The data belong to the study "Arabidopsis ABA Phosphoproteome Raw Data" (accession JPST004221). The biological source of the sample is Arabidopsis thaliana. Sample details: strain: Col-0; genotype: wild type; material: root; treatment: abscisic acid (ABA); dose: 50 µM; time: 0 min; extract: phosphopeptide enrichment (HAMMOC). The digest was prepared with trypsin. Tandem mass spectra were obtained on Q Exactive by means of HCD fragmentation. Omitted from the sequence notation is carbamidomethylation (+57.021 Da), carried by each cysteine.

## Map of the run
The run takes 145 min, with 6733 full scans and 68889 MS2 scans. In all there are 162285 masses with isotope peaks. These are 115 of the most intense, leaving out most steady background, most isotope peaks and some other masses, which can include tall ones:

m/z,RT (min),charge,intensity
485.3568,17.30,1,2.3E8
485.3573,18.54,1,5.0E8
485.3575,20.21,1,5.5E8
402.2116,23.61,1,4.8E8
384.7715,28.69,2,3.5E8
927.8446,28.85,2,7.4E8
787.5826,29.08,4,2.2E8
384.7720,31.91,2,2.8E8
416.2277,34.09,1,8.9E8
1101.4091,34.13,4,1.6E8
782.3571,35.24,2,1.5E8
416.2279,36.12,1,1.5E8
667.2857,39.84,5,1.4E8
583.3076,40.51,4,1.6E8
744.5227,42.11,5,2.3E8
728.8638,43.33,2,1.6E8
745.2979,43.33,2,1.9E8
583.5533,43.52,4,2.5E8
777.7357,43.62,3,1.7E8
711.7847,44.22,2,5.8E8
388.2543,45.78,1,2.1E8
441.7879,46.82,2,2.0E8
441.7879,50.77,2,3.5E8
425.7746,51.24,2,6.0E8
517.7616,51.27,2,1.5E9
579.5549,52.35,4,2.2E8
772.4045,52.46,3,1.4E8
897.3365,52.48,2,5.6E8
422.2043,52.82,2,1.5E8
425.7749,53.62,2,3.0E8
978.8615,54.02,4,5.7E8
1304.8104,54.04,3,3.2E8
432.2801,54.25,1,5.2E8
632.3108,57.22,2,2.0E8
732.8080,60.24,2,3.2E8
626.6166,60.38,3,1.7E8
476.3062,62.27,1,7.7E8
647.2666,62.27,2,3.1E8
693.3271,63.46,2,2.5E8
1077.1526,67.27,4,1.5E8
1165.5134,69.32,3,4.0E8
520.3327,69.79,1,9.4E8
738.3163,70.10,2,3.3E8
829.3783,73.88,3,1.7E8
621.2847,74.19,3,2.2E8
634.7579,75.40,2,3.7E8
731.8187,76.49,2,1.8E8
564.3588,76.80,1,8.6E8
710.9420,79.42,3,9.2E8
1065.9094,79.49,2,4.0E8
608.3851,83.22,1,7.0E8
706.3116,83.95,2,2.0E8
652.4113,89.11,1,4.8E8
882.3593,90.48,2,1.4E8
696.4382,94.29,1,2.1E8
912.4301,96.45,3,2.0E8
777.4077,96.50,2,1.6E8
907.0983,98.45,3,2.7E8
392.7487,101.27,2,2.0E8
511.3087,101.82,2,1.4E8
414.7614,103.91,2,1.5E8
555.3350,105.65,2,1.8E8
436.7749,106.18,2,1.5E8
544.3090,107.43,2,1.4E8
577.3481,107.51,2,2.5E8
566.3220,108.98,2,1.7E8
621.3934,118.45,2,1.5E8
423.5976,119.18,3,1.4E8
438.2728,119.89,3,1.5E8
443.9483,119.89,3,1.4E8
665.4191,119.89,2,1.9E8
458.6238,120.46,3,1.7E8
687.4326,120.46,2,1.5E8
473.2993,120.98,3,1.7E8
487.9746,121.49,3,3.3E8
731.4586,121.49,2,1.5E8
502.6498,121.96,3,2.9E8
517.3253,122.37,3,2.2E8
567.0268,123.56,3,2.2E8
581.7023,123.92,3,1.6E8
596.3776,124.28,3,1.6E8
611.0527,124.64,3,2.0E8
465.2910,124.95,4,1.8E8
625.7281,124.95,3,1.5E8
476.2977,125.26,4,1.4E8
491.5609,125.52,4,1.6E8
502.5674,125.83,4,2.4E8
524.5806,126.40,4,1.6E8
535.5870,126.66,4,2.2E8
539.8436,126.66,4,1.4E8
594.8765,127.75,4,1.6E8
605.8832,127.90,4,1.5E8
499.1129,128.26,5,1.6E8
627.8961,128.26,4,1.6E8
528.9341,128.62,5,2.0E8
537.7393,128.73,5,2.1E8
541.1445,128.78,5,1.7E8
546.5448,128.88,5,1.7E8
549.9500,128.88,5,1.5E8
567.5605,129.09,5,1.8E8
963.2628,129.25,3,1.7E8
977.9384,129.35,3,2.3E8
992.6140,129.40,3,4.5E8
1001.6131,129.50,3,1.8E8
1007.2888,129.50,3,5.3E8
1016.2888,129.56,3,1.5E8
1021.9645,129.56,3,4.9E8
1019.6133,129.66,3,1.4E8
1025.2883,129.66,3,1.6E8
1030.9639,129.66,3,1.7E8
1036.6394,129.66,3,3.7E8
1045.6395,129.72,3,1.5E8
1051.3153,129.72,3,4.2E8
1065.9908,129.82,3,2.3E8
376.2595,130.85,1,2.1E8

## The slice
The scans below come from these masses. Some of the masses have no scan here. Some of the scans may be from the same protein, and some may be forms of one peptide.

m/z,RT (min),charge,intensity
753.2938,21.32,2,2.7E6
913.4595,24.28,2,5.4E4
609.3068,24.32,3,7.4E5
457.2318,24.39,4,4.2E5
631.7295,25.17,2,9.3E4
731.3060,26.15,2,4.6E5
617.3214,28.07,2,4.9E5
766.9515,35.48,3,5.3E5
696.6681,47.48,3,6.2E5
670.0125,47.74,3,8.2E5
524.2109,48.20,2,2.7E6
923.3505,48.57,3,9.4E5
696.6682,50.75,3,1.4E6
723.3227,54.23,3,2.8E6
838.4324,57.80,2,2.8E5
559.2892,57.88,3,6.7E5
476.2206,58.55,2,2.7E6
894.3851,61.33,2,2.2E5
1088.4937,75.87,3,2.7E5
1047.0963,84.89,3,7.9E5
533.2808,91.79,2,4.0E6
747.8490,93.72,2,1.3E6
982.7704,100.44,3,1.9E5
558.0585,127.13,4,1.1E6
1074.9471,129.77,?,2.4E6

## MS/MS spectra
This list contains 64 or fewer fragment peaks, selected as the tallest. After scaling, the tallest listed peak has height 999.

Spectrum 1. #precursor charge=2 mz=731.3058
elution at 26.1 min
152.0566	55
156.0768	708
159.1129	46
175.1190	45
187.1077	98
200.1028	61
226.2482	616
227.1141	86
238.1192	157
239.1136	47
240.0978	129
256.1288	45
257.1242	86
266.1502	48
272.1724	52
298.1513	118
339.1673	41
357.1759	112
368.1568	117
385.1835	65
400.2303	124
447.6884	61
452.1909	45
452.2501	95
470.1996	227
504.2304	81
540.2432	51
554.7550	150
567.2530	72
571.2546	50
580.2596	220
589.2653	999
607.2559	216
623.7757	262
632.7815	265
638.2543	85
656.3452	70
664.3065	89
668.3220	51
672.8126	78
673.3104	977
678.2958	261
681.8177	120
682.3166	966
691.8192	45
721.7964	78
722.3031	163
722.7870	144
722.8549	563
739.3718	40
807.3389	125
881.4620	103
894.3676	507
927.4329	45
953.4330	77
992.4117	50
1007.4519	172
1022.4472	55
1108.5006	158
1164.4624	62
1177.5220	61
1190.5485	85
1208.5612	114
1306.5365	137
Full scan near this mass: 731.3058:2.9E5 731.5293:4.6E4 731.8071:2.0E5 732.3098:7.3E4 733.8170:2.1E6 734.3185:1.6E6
Potential peptides:
1. VSS[+79.9663]TLSEAHGDAAH (confident)
Fragment assignments: y1 (156.0768) | a2 (159.1129) | b2 (187.1077) | y2 (227.1141) | b3-H3PO4 (256.1288) | y3 (298.1513) | b4-H3PO4 (357.1759) | y9++ (447.6884) | y5-H2O (452.1909) | y5 (470.1996) | y10++ (504.2304) | y11++ (554.7550) | y12-H3PO4++ (589.2653) | y6 (607.2559) | y13-H3PO4++ (632.7815) | y12++ (638.2543) | y7 (678.2958) | precursor-H3PO4++ (682.3166) | precursor-H2O++ (722.3031) | precursor-NH3++ (722.7870) | y8 (807.3389) | y9 (894.3676) | b9 (992.4117) | y10 (1007.4519) | y11 (1108.5006) | b11 (1164.4624) | y12-H3PO4 (1177.5220) | b13-H3PO4 (1208.5612) | b13 (1306.5365)

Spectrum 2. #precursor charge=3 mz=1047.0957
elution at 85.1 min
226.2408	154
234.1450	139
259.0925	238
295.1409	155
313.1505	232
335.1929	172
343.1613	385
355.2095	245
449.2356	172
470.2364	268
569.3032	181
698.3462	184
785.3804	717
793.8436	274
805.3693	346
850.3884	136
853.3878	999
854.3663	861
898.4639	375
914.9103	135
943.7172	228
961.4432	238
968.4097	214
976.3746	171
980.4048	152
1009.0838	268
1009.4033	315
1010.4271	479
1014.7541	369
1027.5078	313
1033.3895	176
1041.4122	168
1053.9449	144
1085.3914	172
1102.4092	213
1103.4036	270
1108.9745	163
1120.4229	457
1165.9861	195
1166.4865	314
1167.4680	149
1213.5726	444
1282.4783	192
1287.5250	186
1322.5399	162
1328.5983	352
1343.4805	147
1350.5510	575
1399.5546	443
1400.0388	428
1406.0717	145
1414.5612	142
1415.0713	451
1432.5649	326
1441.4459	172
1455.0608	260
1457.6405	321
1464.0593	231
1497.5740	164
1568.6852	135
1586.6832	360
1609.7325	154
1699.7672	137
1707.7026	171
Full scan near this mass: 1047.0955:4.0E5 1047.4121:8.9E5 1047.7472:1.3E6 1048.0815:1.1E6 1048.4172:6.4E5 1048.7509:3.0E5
Potential peptides:
1. LQNNDDM[+15.9949]DASPSQPLSQS[+79.9663]FDPCFNTSK (fairly confident)
Fragment assignments: y2 (234.1450) | int(PSQ-H2O) (295.1409) | int(PSQ) (313.1505) | y3 (335.1929) | int(ASPS) (343.1613) | y4 (449.2356) | b4 (470.2364) | y14-H3PO4++ (805.3693) | y7 (853.3878) | y14++ (854.3663) | y17-H3PO4++ (961.4432) | y8 (968.4097) | y26+++ (1009.4033) | y17++ (1010.4271) | b9 (1033.3895) | precursor-NH3+++ (1041.4122) | y18++ (1053.9449) | b10-H2O (1102.4092) | b10-NH3 (1103.4036) | b10 (1120.4229) | y10 (1282.4783) | b13-H2O (1414.5612) | b13 (1432.5649) | y12 (1497.5740) | y14-H3PO4 (1609.7325) | y14 (1707.7026)

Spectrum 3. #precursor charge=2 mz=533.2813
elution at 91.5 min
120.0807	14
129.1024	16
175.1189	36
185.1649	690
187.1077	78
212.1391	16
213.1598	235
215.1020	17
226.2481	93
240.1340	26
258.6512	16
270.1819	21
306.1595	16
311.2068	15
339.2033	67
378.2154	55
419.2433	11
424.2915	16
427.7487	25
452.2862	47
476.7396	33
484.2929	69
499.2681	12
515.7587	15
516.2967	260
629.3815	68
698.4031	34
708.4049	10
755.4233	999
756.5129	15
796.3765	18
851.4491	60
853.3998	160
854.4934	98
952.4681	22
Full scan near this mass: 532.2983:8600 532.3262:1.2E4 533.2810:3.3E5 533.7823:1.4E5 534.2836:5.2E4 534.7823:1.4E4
Potential peptides:
1. LVGS[+79.9663]LPIMR (confident)
Fragment assignments: y1 (175.1189) | a2 (185.1649) | b2 (213.1598) | y4++ (258.6512) | b3 (270.1819) | y2 (306.1595) | b4-H3PO4 (339.2033) | y7-H3PO4++ (378.2154) | y3 (419.2433) | y8-H3PO4++ (427.7487) | b5-H3PO4 (452.2862) | y8++ (476.7396) | precursor-H3PO4++ (484.2929) | y4-NH3 (499.2681) | y4 (516.2967) | y5 (629.3815) | y6-H3PO4 (698.4031) | y7-H3PO4 (755.4233) | y6 (796.3765) | y7 (853.3998) | y8-H3PO4 (854.4934) | y8 (952.4681)

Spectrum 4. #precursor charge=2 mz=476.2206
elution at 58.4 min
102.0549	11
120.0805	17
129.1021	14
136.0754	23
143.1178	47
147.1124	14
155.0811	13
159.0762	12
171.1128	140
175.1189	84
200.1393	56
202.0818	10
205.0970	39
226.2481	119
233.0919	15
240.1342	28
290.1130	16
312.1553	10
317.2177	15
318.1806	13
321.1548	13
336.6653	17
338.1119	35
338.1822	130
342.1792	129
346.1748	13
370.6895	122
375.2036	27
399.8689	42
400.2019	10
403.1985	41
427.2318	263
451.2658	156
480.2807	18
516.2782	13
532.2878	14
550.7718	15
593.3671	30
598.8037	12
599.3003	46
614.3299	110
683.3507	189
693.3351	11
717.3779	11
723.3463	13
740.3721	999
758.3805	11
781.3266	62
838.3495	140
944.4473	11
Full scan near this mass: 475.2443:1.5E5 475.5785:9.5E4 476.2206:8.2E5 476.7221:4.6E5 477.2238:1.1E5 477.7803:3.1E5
Potential peptides:
1. IGS[+79.9663]YIYR (confident)
Fragment assignments: imm. Y (136.0754) | a2 (143.1178) | b2 (171.1128) | y1 (175.1189) | b3-H3PO4 (240.1342) | y2-NH3 (321.1548) | b3 (338.1119) | y2 (338.1822) | y5-H3PO4++ (342.1792) | y6-H3PO4++ (370.6895) | b4-H3PO4 (403.1985) | precursor-H3PO4++ (427.2318) | y3 (451.2658) | b5-H3PO4 (516.2782) | y4 (614.3299) | y5-H3PO4 (683.3507) | y6-H3PO4 (740.3721) | y5 (781.3266) | y6 (838.3495)

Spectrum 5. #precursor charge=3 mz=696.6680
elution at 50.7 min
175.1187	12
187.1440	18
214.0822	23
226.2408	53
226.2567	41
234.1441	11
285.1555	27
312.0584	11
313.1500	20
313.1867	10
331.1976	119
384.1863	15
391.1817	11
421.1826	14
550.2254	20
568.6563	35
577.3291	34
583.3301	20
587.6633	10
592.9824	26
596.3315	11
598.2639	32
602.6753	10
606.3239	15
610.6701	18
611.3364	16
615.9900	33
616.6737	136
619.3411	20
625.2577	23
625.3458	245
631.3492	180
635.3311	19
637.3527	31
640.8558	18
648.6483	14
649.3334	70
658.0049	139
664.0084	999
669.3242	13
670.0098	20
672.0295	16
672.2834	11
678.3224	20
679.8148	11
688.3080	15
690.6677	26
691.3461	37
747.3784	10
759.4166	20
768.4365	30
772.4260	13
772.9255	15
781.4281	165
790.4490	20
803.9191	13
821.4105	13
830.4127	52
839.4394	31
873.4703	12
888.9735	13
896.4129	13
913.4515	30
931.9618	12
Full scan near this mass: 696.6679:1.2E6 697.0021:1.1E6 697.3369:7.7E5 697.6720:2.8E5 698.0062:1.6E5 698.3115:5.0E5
Potential peptides:
1. S[+79.9663]GSVAIRPSSISRPTT[+79.9663]PSK (tentative)
2. SGS[+79.9663]VAIRPSSISRPTT[+79.9663]PSK (doubtful)
3. S[+79.9663]GSVAIRPSSISRPT[+79.9663]TPSK (doubtful)
4. SGS[+79.9663]VAIRPSSISRPT[+79.9663]TPSK (doubtful)
The peaks do not settle the modification site.
Fragment assignments for the leading candidate: b3-H3PO4 (214.0822) | y2 (234.1441) | b3 (312.0584) | b4-H3PO4 (313.1500) | y3-H2O (313.1867) | y3 (331.1976) | b5-H3PO4 (384.1863) | y16+++ (592.9824) | b13-H3PO4++ (640.8558) | precursor-H3PO4+++ (664.0084) | y12++ (669.3242) | precursor-H2O+++ (690.6677) | y13++ (747.3784) | y7-H3PO4 (768.4365) | y15-H3PO4++ (790.4490) | y14++ (803.9191) | b16-H3PO4++ (830.4127) | y15++ (839.4394) | y16++ (888.9735)

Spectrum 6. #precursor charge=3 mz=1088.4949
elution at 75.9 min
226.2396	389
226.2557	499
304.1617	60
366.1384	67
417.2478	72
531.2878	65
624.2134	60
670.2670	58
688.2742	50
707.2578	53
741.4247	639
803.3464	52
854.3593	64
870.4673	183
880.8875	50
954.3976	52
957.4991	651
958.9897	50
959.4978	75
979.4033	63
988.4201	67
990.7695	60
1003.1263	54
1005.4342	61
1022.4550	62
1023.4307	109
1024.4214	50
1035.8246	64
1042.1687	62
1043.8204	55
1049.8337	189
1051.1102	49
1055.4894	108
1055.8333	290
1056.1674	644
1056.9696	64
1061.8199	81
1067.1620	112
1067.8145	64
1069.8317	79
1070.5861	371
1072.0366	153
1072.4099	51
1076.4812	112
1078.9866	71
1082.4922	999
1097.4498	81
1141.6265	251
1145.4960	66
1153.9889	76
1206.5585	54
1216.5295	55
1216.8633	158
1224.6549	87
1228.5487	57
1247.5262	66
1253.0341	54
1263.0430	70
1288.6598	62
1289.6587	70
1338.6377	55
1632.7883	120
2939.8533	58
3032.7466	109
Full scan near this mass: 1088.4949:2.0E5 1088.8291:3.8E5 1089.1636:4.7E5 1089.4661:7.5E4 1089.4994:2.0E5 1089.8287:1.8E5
Potential peptides:
1. ESYDETKTS[+79.9663]PEKGVENTM[+15.9949]ALSEPINIER (fairly confident)
Fragment assignments: y2 (304.1617) | y3 (417.2478) | y4 (531.2878) | b5 (624.2134) | b6-H2O (707.2578) | y6 (741.4247) | y7 (870.4673) | b8 (954.3976) | y8 (957.4991) | y17++ (958.9897) | y17++ 13C (959.4978) | b17-H2O++ (979.4033) | b17++ (988.4201) | b9-H3PO4 (1023.4307) | precursor-H3PO4+++ (1055.8333) | precursor-H3PO4+++ 13C (1056.1674) | precursor-CH4SO+++ (1067.1620) | y9 (1070.5861) | y19++ (1072.0366) | precursor-H2O+++ (1082.4922) | b19++ (1097.4498) | y10 (1141.6265) | b20++ (1153.9889) | y11-CH4SO (1224.6549) | y11 (1288.6598) | y11 13C (1289.6587) | y14 (1632.7883)

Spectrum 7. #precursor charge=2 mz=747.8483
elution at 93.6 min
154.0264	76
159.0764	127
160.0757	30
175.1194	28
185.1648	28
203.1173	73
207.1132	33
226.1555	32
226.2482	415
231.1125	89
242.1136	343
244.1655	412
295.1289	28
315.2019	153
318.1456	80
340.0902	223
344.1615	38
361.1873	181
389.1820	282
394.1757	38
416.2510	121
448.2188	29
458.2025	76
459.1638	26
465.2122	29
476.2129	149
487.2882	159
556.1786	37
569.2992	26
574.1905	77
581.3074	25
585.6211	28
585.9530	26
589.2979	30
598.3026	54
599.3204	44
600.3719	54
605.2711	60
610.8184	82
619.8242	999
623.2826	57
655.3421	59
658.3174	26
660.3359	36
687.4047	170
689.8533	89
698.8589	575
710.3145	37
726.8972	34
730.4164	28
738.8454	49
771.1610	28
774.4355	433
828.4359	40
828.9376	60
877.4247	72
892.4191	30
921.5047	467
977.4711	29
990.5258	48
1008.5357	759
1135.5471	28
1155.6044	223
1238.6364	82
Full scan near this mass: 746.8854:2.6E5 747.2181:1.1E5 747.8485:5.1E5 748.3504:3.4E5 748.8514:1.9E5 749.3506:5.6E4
Potential peptides:
1. SAT[+79.9663]FSFSSIATAPK (confident)
Fragment assignments: b2 (159.0764) | y2-H2O (226.1555) | b3-H3PO4 (242.1136) | y2 (244.1655) | y3 (315.2019) | b3 (340.0902) | b4-H3PO4 (389.1820) | y4 (416.2510) | b5-H3PO4 (476.2129) | y5 (487.2882) | b5-H2O (556.1786) | y11-H2O++ (569.2992) | b5 (574.1905) | y6 (600.3719) | y12-H3PO4++ (619.8242) | b6-H3PO4 (623.2826) | y13-H3PO4++ (655.3421) | y7 (687.4047) | precursor-H3PO4++ (698.8589) | b7-H3PO4 (710.3145) | precursor-H2O++ (738.8454) | y8 (774.4355) | y9 (921.5047) | y10-H2O (990.5258) | y10 (1008.5357) | y11 (1155.6044) | y12-H3PO4 (1238.6364)

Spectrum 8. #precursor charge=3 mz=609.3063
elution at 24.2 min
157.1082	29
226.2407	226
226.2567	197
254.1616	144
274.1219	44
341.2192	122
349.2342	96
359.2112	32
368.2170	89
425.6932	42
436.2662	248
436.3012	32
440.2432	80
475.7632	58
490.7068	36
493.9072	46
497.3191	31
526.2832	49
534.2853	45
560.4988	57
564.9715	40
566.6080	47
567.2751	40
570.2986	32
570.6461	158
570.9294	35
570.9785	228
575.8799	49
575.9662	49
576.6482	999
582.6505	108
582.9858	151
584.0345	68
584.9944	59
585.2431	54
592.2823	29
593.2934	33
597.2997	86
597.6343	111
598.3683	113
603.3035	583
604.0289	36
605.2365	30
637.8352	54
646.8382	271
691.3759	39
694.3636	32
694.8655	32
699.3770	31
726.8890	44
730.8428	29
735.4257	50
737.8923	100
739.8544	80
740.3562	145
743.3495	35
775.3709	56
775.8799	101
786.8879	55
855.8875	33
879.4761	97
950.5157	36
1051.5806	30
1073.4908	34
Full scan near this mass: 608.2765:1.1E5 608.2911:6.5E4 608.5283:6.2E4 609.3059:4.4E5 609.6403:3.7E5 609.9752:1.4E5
Potential peptides:
1. RPLS[+79.9663]PGSTAGSHTRPPK (confident)
Fragment assignments: b2 (254.1616) | y3 (341.2192) | b3-H2O (349.2342) | y6-H2O++ (359.2112) | y6++ (368.2170) | b4-H3PO4 (436.2662) | y8++ (440.2432) | y9++ (475.7632) | y4 (497.3191) | y10++ (526.2832) | precursor-H3PO4+++ (576.6482) | y5 (598.3683) | precursor-H2O+++ (603.3035) | y13-H2O++ (637.8352) | y13++ (646.8382) | b14-H3PO4++ (694.3636) | b14-H3PO4++ 13C (694.8655) | y6 (735.4257) | y15-H3PO4++ (737.8923) | b14++ (743.3495) | y15++ (786.8879) | y8 (879.4761) | y9 (950.5157) | b11-H2O (1073.4908)

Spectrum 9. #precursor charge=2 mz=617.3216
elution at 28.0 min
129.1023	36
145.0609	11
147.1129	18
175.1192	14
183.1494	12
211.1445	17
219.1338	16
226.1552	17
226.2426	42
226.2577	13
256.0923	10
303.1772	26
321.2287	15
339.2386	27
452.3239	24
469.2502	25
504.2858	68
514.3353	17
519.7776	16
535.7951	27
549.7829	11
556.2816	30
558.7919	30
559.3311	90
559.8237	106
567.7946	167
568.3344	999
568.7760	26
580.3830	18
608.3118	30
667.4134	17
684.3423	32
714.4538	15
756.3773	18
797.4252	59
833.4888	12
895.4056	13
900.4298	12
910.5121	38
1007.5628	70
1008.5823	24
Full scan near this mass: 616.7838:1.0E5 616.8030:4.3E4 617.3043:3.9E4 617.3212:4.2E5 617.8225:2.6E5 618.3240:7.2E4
Potential peptides:
1. KPILQSPS[+79.9663]QR (fairly confident)
2. KPILQS[+79.9663]PSQR (doubtful)
The peaks do not settle the modification site.
Fragment assignments for the leading candidate: y1 (175.1192) | int(PI-CO) (183.1494) | int(PI) (211.1445) | b2 (226.1552) | y2 (303.1772) | b3-H2O (321.2287) | b3 (339.2386) | b4 (452.3239) | y4-H3PO4 (469.2502) | y9-H3PO4++ (504.2858) | y5-H3PO4 (556.2816) | precursor-H3PO4++ (568.3344) | b5 (580.3830) | precursor-H2O++ (608.3118) | b6 (667.4134) | y6-H3PO4 (684.3423) | y7-H3PO4 (797.4252) | b8-H3PO4 (833.4888) | y7 (895.4056) | y8-H3PO4 (910.5121) | y9-H3PO4 (1007.5628)

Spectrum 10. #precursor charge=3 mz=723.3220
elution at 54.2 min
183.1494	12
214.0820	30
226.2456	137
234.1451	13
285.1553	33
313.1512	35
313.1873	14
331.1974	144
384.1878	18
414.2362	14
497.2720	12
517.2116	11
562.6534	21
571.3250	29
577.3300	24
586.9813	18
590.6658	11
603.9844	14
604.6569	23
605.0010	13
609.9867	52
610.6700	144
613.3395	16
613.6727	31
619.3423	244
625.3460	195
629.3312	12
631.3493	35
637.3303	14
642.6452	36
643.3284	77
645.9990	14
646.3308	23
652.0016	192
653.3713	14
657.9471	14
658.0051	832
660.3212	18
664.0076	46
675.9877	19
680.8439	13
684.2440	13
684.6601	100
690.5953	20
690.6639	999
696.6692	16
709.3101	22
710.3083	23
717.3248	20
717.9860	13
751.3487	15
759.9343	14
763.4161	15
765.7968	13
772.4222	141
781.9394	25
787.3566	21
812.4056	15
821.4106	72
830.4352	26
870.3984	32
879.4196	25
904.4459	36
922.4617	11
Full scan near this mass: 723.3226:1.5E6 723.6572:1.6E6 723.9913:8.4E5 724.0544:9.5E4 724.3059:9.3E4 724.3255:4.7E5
Potential peptides:
1. S[+79.9663]GSVAIRPSSIS[+79.9663]RPTT[+79.9663]PSK (doubtful)
2. S[+79.9663]GSVAIRPS[+79.9663]SISRPTT[+79.9663]PSK (doubtful)
3. SGS[+79.9663]VAIRPSSIS[+79.9663]RPTT[+79.9663]PSK (doubtful)
4. S[+79.9663]GSVAIRPSS[+79.9663]ISRPTT[+79.9663]PSK (doubtful)
The peaks do not settle the modification site.
Fragment assignments for the leading candidate: b3-H3PO4 (214.0820) | y2 (234.1451) | b4-H3PO4 (313.1512) | y3-H2O (313.1873) | y3 (331.1974) | b5-H3PO4 (384.1878) | y4-H3PO4 (414.2362) | b6-H3PO4 (497.2720) | y8++ (517.2116) | b7-H3PO4 (653.3713) | y12-H3PO4++ (660.3212) | b13-H3PO4++ (680.8439) | precursor-H3PO4+++ (690.6639) | y12++ (709.3101) | y6 (710.3083) | precursor-H2O+++ (717.3248) | b7 (751.3487) | y13++ (787.3566) | y15-H3PO4++ (830.4352) | b16-H3PO4++ (870.3984) | y15++ (879.4196)

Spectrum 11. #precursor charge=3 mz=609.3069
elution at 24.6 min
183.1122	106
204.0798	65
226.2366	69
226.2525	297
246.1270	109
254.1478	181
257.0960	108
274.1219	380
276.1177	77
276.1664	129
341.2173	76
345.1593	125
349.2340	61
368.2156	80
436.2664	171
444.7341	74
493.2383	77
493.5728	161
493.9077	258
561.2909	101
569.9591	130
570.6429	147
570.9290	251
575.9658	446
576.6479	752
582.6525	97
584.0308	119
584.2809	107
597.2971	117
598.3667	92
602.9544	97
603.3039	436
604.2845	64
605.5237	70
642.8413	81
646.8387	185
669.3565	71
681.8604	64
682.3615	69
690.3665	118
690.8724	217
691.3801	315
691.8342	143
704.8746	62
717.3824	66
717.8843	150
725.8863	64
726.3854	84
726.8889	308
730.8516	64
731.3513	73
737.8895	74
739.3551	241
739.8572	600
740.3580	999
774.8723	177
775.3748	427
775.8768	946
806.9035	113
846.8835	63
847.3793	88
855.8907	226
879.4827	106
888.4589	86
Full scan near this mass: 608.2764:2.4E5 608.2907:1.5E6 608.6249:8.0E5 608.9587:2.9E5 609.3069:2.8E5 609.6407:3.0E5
Same precursor as scan 8 and at about the same time. Recurring here: scan 8's y3, y5, y6++, y8 and y13++.
Potential peptides:
1. RPLS[+79.9663]PGSTAGSHTRPPK (fairly confident)
Fragment assignments: y3 (341.2173) | b3-H2O (349.2340) | y6++ (368.2156) | b4-H3PO4 (436.2664) | y11-NH3++ (561.2909) | precursor-H3PO4+++ (576.6479) | y5 (598.3667) | precursor-H2O+++ (603.3039) | y13++ (646.8387) | y15-H3PO4++ (737.8895) | y8 (879.4827)

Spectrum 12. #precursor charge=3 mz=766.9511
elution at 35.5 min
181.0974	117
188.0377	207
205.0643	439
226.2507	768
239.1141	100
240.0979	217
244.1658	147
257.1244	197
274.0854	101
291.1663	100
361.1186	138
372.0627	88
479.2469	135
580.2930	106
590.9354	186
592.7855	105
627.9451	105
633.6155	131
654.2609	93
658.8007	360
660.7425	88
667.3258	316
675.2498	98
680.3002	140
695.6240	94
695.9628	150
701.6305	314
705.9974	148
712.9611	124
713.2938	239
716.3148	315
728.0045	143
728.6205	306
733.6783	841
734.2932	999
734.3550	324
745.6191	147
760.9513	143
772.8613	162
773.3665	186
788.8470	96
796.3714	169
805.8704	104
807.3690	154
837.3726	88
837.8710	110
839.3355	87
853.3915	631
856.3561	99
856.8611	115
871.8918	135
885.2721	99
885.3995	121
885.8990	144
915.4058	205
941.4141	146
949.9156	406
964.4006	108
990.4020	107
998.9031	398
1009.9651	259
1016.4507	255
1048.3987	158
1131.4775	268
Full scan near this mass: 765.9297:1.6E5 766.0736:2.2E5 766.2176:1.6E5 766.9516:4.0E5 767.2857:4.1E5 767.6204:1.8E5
Potential peptides:
1. GM[+15.9949]S[+79.9663]SES[+79.9663]LDGKDYGESTSTSGK (confident)
Fragment assignments: b2 (205.0643) | b3-H3PO4 (274.0854) | y3 (291.1663) | b4-H3PO4 (361.1186) | b3 (372.0627) | y5 (479.2469) | y6 (580.2930) | y13++ (658.8007) | y7 (667.3258) | y14++ (716.3148) | precursor-H3PO4+++ (734.2932) | precursor-CH4SO+++ (745.6191) | precursor-H2O+++ (760.9513) | y15++ (772.8613) | y15++ 13C (773.3665) | y8 (796.3714) | y16-H3PO4++ (807.3690) | y9 (853.3915) | y16++ (856.3561) | y16++ 13C (856.8611) | y17-H3PO4++ (871.8918) | b8-H3PO4 (885.2721) | y18-H3PO4++ (915.4058) | y18++ (964.4006) | y19-H3PO4++ (998.9031) | y10 (1016.4507) | y11 (1131.4775)

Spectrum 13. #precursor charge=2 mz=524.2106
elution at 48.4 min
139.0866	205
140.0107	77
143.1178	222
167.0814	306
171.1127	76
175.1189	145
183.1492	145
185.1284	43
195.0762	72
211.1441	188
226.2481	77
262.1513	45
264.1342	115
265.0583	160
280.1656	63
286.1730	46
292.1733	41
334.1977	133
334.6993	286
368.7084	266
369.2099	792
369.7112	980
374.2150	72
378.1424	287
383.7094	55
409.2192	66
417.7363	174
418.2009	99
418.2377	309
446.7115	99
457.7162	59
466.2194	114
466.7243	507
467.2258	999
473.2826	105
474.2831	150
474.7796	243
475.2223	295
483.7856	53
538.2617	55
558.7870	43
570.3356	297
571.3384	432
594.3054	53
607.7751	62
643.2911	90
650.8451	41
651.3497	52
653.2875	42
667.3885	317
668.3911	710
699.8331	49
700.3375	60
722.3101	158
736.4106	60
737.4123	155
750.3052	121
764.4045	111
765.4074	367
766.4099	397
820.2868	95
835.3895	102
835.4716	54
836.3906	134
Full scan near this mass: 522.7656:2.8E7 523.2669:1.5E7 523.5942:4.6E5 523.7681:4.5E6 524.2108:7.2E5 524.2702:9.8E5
Potential peptides:
1. GGIS[+79.9663]DEFSR (fairly confident)
Fragment assignments: y1 (175.1189) | y2 (262.1513) | y3 (409.2192) | y7-H3PO4++ (418.2009) | y8-H3PO4++ (446.7115) | precursor-H3PO4++ (475.2223) | y4 (538.2617) | y5 (653.2875) | y6-H3PO4 (722.3101) | y6 (820.2868) | y7-H3PO4 (835.3895)

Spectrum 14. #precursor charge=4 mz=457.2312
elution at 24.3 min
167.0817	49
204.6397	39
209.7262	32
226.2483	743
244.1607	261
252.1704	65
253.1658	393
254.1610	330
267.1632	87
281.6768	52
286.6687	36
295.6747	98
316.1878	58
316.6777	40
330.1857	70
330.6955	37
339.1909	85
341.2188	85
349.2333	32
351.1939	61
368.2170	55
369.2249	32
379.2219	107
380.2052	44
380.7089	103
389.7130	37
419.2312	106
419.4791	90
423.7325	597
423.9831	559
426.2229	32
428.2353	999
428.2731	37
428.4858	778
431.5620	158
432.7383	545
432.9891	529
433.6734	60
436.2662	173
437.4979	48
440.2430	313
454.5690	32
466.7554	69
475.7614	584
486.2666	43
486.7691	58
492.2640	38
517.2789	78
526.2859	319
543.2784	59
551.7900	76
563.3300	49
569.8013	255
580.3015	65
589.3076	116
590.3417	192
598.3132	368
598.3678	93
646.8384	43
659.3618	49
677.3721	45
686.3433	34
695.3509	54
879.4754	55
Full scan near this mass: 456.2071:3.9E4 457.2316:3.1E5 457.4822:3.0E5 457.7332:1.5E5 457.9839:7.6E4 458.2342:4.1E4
Same neutral mass as scan 8, at another charge and at about the same time. Recurring here: that scan's y3, y5, y6++, y8, y8++, y9++, y10++ and y13++.
Potential peptides:
1. RPLS[+79.9663]PGSTAGSHTRPPK (confident)
Fragment assignments: b2 (254.1610) | b5-H3PO4++ (267.1632) | b6-H3PO4++ (295.6747) | b7-H3PO4++ (339.1909) | y3 (341.2188) | b3-H2O (349.2333) | y10+++ (351.1939) | y6++ (368.2170) | y11+++ (380.2052) | b8-H3PO4++ (389.7130) | y13+++ (431.5620) | precursor-H3PO4++++ (432.7383) | precursor-H3PO4++++ 13C (432.9891) | b4-H3PO4 (436.2662) | y8++ (440.2430) | y9-H2O++ (466.7554) | y9++ (475.7614) | int(HTRP) (492.2640) | y10-H2O++ (517.2789) | y10++ (526.2859) | y11++ (569.8013) | y12-H2O++ (589.3076) | b6-H3PO4 (590.3417) | y12++ (598.3132) | y5 (598.3678) | y13++ (646.8384) | b7-H3PO4 (677.3721) | y8 (879.4754)

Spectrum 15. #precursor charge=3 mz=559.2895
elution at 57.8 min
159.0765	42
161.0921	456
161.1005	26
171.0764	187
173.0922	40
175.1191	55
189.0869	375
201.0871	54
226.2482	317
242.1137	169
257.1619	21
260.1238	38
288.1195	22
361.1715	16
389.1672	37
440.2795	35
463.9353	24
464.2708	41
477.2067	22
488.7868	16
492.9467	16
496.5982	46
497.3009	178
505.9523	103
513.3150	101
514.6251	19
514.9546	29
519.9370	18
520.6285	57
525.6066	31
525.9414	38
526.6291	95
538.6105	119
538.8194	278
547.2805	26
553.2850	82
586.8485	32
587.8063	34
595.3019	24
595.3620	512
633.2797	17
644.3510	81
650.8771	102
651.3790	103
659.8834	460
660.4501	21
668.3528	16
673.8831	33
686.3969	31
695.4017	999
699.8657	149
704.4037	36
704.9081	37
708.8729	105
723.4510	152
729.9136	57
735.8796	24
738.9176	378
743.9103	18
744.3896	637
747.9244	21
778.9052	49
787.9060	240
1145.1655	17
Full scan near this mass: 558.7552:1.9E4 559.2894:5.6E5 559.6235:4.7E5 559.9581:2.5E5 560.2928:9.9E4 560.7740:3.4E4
Potential peptides:
1. TSAELT[+79.9663]NRPLPIQR (confident)
Fragment assignments: int(SA) (159.0765) | a2 (161.0921) | b2-H2O (171.0764) | int(AE-CO) (173.0922) | y1 (175.1191) | b2 (189.0869) | int(AE) (201.0871) | b3-H2O (242.1137) | y4++ (257.1619) | b3 (260.1238) | int(SAE) (288.1195) | a4 (361.1715) | b4 (389.1672) | y7++ (440.2795) | b8++ (477.2067) | y8-NH3++ (488.7868) | y12+++ (496.5982) | y8++ (497.3009) | y4 (513.3150) | y13+++ (525.6066) | y13+++ 13C (525.9414) | precursor-H3PO4+++ (526.6291) | y9-H3PO4++ (538.8194) | precursor-H2O+++ (553.2850) | y9++ (587.8063) | y10-H3PO4++ (595.3620) | y10++ (644.3510) | y11-H3PO4++ (659.8834) | y12-H3PO4++ (695.4017) | y11-H2O++ (699.8657) | y11++ (708.8729) | y6 (723.4510) | y12-NH3++ (735.8796) | y13-H3PO4++ (738.9176) | y12++ (744.3896) | y13-H2O++ (778.9052) | y13++ (787.9060)

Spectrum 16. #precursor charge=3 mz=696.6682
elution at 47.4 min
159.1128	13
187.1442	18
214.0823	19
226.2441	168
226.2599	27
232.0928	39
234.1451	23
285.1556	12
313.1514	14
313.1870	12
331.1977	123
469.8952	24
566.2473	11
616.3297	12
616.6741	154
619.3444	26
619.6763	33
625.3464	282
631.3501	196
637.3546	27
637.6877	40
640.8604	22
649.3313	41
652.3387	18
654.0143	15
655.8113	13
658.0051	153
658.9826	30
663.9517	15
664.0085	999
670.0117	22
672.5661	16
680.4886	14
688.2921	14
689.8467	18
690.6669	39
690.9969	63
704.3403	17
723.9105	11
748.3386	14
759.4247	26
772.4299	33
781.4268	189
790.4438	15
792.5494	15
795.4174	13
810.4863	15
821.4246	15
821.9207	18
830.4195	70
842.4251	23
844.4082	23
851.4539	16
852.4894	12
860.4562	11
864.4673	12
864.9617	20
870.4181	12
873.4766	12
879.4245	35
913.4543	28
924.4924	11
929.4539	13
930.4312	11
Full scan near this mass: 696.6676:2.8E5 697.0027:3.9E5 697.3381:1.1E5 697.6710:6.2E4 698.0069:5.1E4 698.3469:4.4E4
Potential peptides:
1. SGSVAIRPSS[+79.9663]ISRPTT[+79.9663]PSK (doubtful)
2. SGSVAIRPS[+79.9663]SISRPTT[+79.9663]PSK (doubtful)
3. SGSVAIRPSSIS[+79.9663]RPTT[+79.9663]PSK (doubtful)
The peaks do not settle the modification site.
Fragment assignments for the leading candidate: b3-H2O (214.0823) | b3 (232.0928) | y2 (234.1451) | b4-H2O (313.1514) | y3-H2O (313.1870) | y3 (331.1977) | b13-H3PO4++ (640.8604) | precursor-H3PO4+++ (664.0085) | b13++ (689.8467) | precursor-H2O+++ (690.6669) | precursor-NH3+++ (690.9969) | b16-H3PO4++ (830.4195) | y15-H2O++ (870.4181) | y15++ (879.4245) | b10-H3PO4 (924.4924)

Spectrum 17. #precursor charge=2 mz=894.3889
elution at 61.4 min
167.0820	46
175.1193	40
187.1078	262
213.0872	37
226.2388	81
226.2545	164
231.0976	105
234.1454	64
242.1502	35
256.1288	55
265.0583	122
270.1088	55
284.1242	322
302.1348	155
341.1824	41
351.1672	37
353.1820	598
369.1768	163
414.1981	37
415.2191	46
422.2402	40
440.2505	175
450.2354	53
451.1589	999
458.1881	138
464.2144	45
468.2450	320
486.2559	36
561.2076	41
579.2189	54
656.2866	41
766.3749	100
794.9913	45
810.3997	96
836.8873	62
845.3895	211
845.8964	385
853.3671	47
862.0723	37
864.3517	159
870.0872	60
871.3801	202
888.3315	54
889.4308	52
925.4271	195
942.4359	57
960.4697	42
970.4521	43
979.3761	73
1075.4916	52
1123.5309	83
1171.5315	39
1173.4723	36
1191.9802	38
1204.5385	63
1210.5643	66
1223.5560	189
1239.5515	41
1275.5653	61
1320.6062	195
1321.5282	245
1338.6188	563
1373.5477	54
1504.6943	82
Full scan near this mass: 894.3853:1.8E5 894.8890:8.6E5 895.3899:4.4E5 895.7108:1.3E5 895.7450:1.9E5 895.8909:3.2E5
Potential peptides:
1. TEALAEDAVS[+79.9663]GSDLDSK (tentative)
2. TEALAEDAVSGS[+79.9663]DLDSK (doubtful)
The peaks do not settle the modification site.
Fragment assignments for the leading candidate: b2-H2O (213.0872) | b2 (231.0976) | y2 (234.1454) | b3-H2O (284.1242) | b3 (302.1348) | b4 (415.2191) | b5-H2O (468.2450) | b5 (486.2559) | precursor-H3PO4++ (845.3895) | precursor-H3PO4++ 13C (845.8964) | y8 (888.3315) | y9-H3PO4 (889.4308) | y10-H3PO4 (960.4697) | y11-H3PO4 (1075.4916) | y11 (1173.4723) | y12-H3PO4 (1204.5385) | y13-H3PO4 (1275.5653) | y13 (1373.5477)

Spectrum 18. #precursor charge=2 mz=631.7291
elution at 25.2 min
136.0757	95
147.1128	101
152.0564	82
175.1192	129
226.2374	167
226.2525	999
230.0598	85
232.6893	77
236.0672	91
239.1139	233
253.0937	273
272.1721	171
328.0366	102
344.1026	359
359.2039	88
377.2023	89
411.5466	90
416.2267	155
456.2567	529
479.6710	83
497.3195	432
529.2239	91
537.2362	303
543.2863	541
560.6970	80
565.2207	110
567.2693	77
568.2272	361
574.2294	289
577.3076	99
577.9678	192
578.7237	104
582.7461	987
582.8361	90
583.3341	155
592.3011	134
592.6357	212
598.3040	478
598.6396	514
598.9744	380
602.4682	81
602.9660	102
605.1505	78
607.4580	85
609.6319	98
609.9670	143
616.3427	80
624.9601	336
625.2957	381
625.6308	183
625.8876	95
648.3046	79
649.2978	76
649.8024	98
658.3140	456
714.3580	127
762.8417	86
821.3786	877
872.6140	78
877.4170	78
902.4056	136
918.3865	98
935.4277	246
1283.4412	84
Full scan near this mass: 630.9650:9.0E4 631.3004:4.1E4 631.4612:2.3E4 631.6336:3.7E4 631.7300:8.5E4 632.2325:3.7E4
Potential peptides:
1. S[+79.9663]CNYDSPSPR (confident)
Fragment assignments: imm. Y (136.0757) | y1 (175.1192) | b2-H3PO4 (230.0598) | y2 (272.1721) | b2 (328.0366) | b3-H3PO4 (344.1026) | y3 (359.2039) | y4 (456.2567) | y5 (543.2863) | precursor-H3PO4++ (582.7461) | y6 (658.3140) | y7 (821.3786) | y8 (935.4277)

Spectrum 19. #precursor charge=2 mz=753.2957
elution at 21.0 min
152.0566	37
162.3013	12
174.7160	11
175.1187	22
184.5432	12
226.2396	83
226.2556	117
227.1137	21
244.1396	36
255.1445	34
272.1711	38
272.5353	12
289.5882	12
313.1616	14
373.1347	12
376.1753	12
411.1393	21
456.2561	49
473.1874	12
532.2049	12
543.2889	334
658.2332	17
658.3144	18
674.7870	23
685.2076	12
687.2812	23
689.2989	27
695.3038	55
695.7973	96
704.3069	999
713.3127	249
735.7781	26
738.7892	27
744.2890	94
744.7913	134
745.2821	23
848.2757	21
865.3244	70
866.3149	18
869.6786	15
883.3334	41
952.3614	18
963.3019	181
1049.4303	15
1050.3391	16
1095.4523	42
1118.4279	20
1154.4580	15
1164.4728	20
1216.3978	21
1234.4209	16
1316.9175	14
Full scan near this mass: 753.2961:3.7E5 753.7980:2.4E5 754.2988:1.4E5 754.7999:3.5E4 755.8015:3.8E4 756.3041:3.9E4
Relative to scan 18, this peptide measures about 243.13 Da heavier. Recurring here: that scan's y1, y2, y4, y5 and y6.
Potential peptides:
1. SRS[+79.9663]CNYDSPSPR (confident)
Fragment assignments: y1 (175.1187) | b2-NH3 (227.1137) | b2 (244.1396) | y2-NH3 (255.1445) | y2 (272.1711) | b3-H3PO4 (313.1616) | b3 (411.1393) | y4 (456.2561) | b4-H3PO4 (473.1874) | y5 (543.2889) | y6 (658.3144) | b5 (685.2076) | precursor-H3PO4++ (704.3069) | precursor-H2O++ (744.2890) | precursor-H2O++ 13C (744.7913) | b6 (848.2757) | b7-H3PO4 (865.3244) | b8-H3PO4 (952.3614) | b7 (963.3019) | b8 (1050.3391) | y9 (1095.4523) | y10-H3PO4 (1164.4728) | b10-H2O (1216.3978) | b10 (1234.4209)

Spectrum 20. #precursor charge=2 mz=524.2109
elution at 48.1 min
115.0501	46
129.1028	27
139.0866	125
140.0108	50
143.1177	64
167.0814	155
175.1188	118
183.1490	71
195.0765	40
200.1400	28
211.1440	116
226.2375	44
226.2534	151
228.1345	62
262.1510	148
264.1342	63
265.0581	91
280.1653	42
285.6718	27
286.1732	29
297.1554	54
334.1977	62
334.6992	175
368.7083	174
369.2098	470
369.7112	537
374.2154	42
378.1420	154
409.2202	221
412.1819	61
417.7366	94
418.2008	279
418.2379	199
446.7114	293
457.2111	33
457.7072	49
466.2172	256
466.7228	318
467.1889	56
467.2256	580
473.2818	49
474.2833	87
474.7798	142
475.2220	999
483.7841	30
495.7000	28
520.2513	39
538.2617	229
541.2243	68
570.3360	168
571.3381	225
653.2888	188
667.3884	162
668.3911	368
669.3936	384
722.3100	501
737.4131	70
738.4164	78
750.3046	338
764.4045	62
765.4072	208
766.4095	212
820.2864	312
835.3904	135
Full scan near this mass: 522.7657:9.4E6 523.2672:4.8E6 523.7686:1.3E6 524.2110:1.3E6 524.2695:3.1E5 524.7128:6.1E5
Same precursor as scan 13 and at about the same time. The peaks in common include scan 13's y1, y2, y3, y4, y5 and y6.
Potential peptides:
1. GGIS[+79.9663]DEFSR (confident)
Fragment assignments: b2 (115.0501) | y1 (175.1188) | a3 (200.1400) | b3 (228.1345) | y2 (262.1510) | b4-H3PO4 (297.1554) | y3 (409.2202) | b5-H3PO4 (412.1819) | y7-H3PO4++ (418.2008) | y8-H3PO4++ (446.7114) | y7++ (467.1889) | precursor-H3PO4++ (475.2220) | y8++ (495.7000) | y4-H2O (520.2513) | y4 (538.2617) | b6-H3PO4 (541.2243) | y5 (653.2888) | y6-H3PO4 (722.3100) | y6 (820.2864) | y7-H3PO4 (835.3904)

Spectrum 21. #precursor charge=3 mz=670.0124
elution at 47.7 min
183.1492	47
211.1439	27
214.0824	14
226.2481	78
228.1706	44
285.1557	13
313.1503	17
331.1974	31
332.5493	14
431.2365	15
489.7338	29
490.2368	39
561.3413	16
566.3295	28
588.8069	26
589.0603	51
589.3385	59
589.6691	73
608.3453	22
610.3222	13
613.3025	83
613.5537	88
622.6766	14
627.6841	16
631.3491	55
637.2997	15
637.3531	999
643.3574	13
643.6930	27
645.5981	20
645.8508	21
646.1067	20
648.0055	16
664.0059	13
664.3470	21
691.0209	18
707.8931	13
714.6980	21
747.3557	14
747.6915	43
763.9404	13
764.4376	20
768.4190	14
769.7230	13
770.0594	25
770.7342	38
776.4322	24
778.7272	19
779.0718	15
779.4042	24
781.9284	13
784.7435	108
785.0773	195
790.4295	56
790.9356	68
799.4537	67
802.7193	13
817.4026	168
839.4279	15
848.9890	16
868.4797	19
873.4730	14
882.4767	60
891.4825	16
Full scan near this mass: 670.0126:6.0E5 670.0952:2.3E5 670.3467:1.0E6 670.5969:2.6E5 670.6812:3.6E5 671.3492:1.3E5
Potential peptides:
1. SGS[+79.9663]VAIRPSSISRPTTPSK (tentative)
2. S[+79.9663]GSVAIRPSSISRPTTPSK (doubtful)
The peaks do not settle the modification site.
Fragment assignments for the leading candidate: b3-H3PO4 (214.0824) | b4-H3PO4 (313.1503) | y3 (331.1974) | y16+++ (566.3295) | precursor-H3PO4+++ (637.3531) | precursor-H2O+++ (664.0059) | precursor-NH3+++ (664.3470) | y14++ (763.9404) | y14++ 13C (764.4376) | b16-H3PO4++ (790.4295) | y15-NH3++ (790.9356) | y15++ (799.4537) | b16++ (839.4279) | y16++ (848.9890) | y8 (873.4730) | b18-H3PO4++ (882.4767)

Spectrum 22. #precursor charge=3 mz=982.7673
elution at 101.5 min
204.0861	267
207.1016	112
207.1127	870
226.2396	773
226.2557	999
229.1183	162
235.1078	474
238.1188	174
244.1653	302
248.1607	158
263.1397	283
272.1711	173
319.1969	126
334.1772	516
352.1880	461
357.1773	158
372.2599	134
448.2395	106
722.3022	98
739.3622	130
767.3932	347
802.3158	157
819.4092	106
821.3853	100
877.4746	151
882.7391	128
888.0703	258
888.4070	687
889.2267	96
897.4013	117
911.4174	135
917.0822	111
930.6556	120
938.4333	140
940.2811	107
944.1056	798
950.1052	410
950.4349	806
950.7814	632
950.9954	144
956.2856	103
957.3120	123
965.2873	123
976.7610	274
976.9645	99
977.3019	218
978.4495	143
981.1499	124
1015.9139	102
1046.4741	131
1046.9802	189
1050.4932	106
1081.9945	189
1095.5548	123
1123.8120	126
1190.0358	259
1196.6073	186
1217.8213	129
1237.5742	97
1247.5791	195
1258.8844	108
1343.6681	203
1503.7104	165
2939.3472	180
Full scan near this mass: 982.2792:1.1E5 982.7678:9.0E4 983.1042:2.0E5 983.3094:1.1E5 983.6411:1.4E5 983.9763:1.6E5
Potential peptides:
1. VS[+79.9663]STLSEAHGDAAHCFTLYEIEEATK (doubtful)
2. VSS[+79.9663]TLSEAHGDAAHCFTLYEIEEATK (doubtful)
3. VSST[+79.9663]LSEAHGDAAHCFTLYEIEEATK (doubtful)
4. VSSTLS[+79.9663]EAHGDAAHCFTLYEIEEATK (doubtful)
The peaks do not settle the modification site.
Fragment assignments for the leading candidate: y2 (248.1607) | y3 (319.1969) | b4-H3PO4 (357.1773) | y4 (448.2395) | b14++ (722.3022) | b15++ (802.3158) | y7 (819.4092) | precursor-H3PO4+++ (950.1052) | precursor-H3PO4+++ 13C (950.4349) | precursor-H2O+++ (976.7610) | y18++ (1046.4741) | y18++ 13C (1046.9802) | y19++ (1081.9945) | y9 (1095.5548) | y21++ (1190.0358) | y10 (1196.6073) | y22-H2O++ (1237.5742) | y11 (1343.6681) | y12 (1503.7104)

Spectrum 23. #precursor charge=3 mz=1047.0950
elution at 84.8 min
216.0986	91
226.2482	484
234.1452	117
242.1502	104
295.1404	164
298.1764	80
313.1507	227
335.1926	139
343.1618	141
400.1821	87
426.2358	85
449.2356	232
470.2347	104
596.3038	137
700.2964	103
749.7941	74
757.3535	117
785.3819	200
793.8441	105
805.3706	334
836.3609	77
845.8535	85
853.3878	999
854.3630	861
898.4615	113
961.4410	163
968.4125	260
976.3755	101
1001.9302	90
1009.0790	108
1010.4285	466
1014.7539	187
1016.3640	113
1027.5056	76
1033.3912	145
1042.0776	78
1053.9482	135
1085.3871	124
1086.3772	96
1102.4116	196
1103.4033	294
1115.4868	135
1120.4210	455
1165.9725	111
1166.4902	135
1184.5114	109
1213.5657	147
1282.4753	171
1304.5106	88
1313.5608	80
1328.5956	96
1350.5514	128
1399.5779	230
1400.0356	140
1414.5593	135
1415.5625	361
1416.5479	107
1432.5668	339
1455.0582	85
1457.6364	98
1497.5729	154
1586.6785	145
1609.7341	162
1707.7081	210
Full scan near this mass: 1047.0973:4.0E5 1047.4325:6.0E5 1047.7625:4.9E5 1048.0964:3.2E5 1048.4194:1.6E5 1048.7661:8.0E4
Same precursor as scan 2 and at about the same time. Shared peaks include scan 2's y7, y8, y10, y12, y14, y14++, y17++ and y18++.
Potential peptides:
1. LQNNDDM[+15.9949]DASPSQPLSQS[+79.9663]FDPCFNTSK (fairly confident)
Fragment assignments: int(SQ) (216.0986) | y2 (234.1452) | b2 (242.1502) | int(PSQ-H2O) (295.1404) | int(PLS) (298.1764) | int(PSQ) (313.1507) | y3 (335.1926) | int(ASPS) (343.1618) | int(SPSQ) (400.1821) | int(SQPL) (426.2358) | y4 (449.2356) | b4 (470.2347) | y5 (596.3038) | b6 (700.2964) | y14-H3PO4++ (805.3706) | y7-NH3 (836.3609) | y14-NH3++ (845.8535) | y7 (853.3878) | y14++ (854.3630) | y17-H3PO4++ (961.4410) | y8 (968.4125) | y17++ (1010.4285) | b9-NH3 (1016.3640) | b9 (1033.3912) | y18++ (1053.9482) | b10-H2O (1102.4116) | b10-NH3 (1103.4033) | y9 (1115.4868) | b10 (1120.4210) | y10-H3PO4 (1184.5114) | y10 (1282.4753) | b12 (1304.5106) | b13-H2O (1414.5593) | b13 (1432.5668) | y12 (1497.5729) | y14-H3PO4 (1609.7341) | y14 (1707.7081)

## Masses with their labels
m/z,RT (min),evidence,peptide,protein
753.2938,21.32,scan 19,SRS[+79.9663]CNYDSPSPR,PAH2
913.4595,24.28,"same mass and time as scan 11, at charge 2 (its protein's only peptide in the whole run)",RPLS[+79.9663]PGSTAGSHTRPPK,hypothetical protein (A0A178W8A2) (rests on one peptide)
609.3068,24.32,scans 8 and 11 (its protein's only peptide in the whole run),RPLS[+79.9663]PGSTAGSHTRPPK,hypothetical protein (A0A178W8A2) (rests on one peptide)
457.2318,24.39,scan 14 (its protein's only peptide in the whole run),RPLS[+79.9663]PGSTAGSHTRPPK,hypothetical protein (A0A178W8A2) (rests on one peptide)
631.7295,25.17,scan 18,S[+79.9663]CNYDSPSPR,PAH2
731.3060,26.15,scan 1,VSS[+79.9663]TLSEAHGDAAH,Putative receptor-like protein kinase (Q9ZQC2)
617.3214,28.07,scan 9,KPILQSPS[+79.9663]QR (site uncertain),ABIL3
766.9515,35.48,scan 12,GM[+15.9949]S[+79.9663]SES[+79.9663]LDGKDYGESTSTSGK,PAH2
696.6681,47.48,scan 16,SGSVAIRPSS[+79.9663]ISRPTT[+79.9663]PSK (only a guess),"ABIL3, if the peptide is right"
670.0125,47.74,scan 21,SGS[+79.9663]VAIRPSSISRPTTPSK (site uncertain),ABIL3
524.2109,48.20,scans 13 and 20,GGIS[+79.9663]DEFSR,Putative receptor-like protein kinase (Q9ZQC2)
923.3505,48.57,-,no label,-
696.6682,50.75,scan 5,S[+79.9663]GSVAIRPSSISRPTT[+79.9663]PSK (site uncertain),ABIL3
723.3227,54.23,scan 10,S[+79.9663]GSVAIRPSSIS[+79.9663]RPTT[+79.9663]PSK (only a guess),"ABIL3, if the peptide is right"
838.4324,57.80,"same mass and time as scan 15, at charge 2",TSAELT[+79.9663]NRPLPIQR,Putative receptor-like protein kinase (Q9ZQC2)
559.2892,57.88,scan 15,TSAELT[+79.9663]NRPLPIQR,Putative receptor-like protein kinase (Q9ZQC2)
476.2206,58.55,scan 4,IGS[+79.9663]YIYR,PAH2
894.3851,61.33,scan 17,TEALAEDAVS[+79.9663]GSDLDSK (site uncertain),PAH2
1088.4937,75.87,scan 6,ESYDETKTS[+79.9663]PEKGVENTM[+15.9949]ALSEPINIER,PAH2
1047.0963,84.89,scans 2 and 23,LQNNDDM[+15.9949]DASPSQPLSQS[+79.9663]FDPCFNTSK,PAH2
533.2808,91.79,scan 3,LVGS[+79.9663]LPIMR,PAH2
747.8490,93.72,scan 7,SAT[+79.9663]FSFSSIATAPK,ABIL3
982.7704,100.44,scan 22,VS[+79.9663]STLSEAHGDAAHCFTLYEIEEATK (site uncertain),Putative receptor-like protein kinase (Q9ZQC2)
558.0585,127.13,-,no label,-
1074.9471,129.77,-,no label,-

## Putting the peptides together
- Scans 1, 13, 15, 20 and 22: 4 peptides of Putative receptor-like protein kinase (At2g37050, Q9ZQC2). These scans cover residues 592-631 and 919-927 of its 961 residues.
- Scans 2, 3, 4, 6, 12, 17, 18, 19 and 23: 8 peptides of Phosphatidate phosphatase PAH2 (PAH2, Q9FMN2). These scans cover residues 7-13, 130-141, 197-217, 304-320, 428-455 and 467-502 of its 930 residues.
- Scans 5, 7, 9 and 21: 3 peptides of Protein ABIL3 (ABIL3, Q6NMC6). These scans cover residues 190-199, 204-217 and 235-253 of its 321 residues. Scans 10 and 16 may belong here too.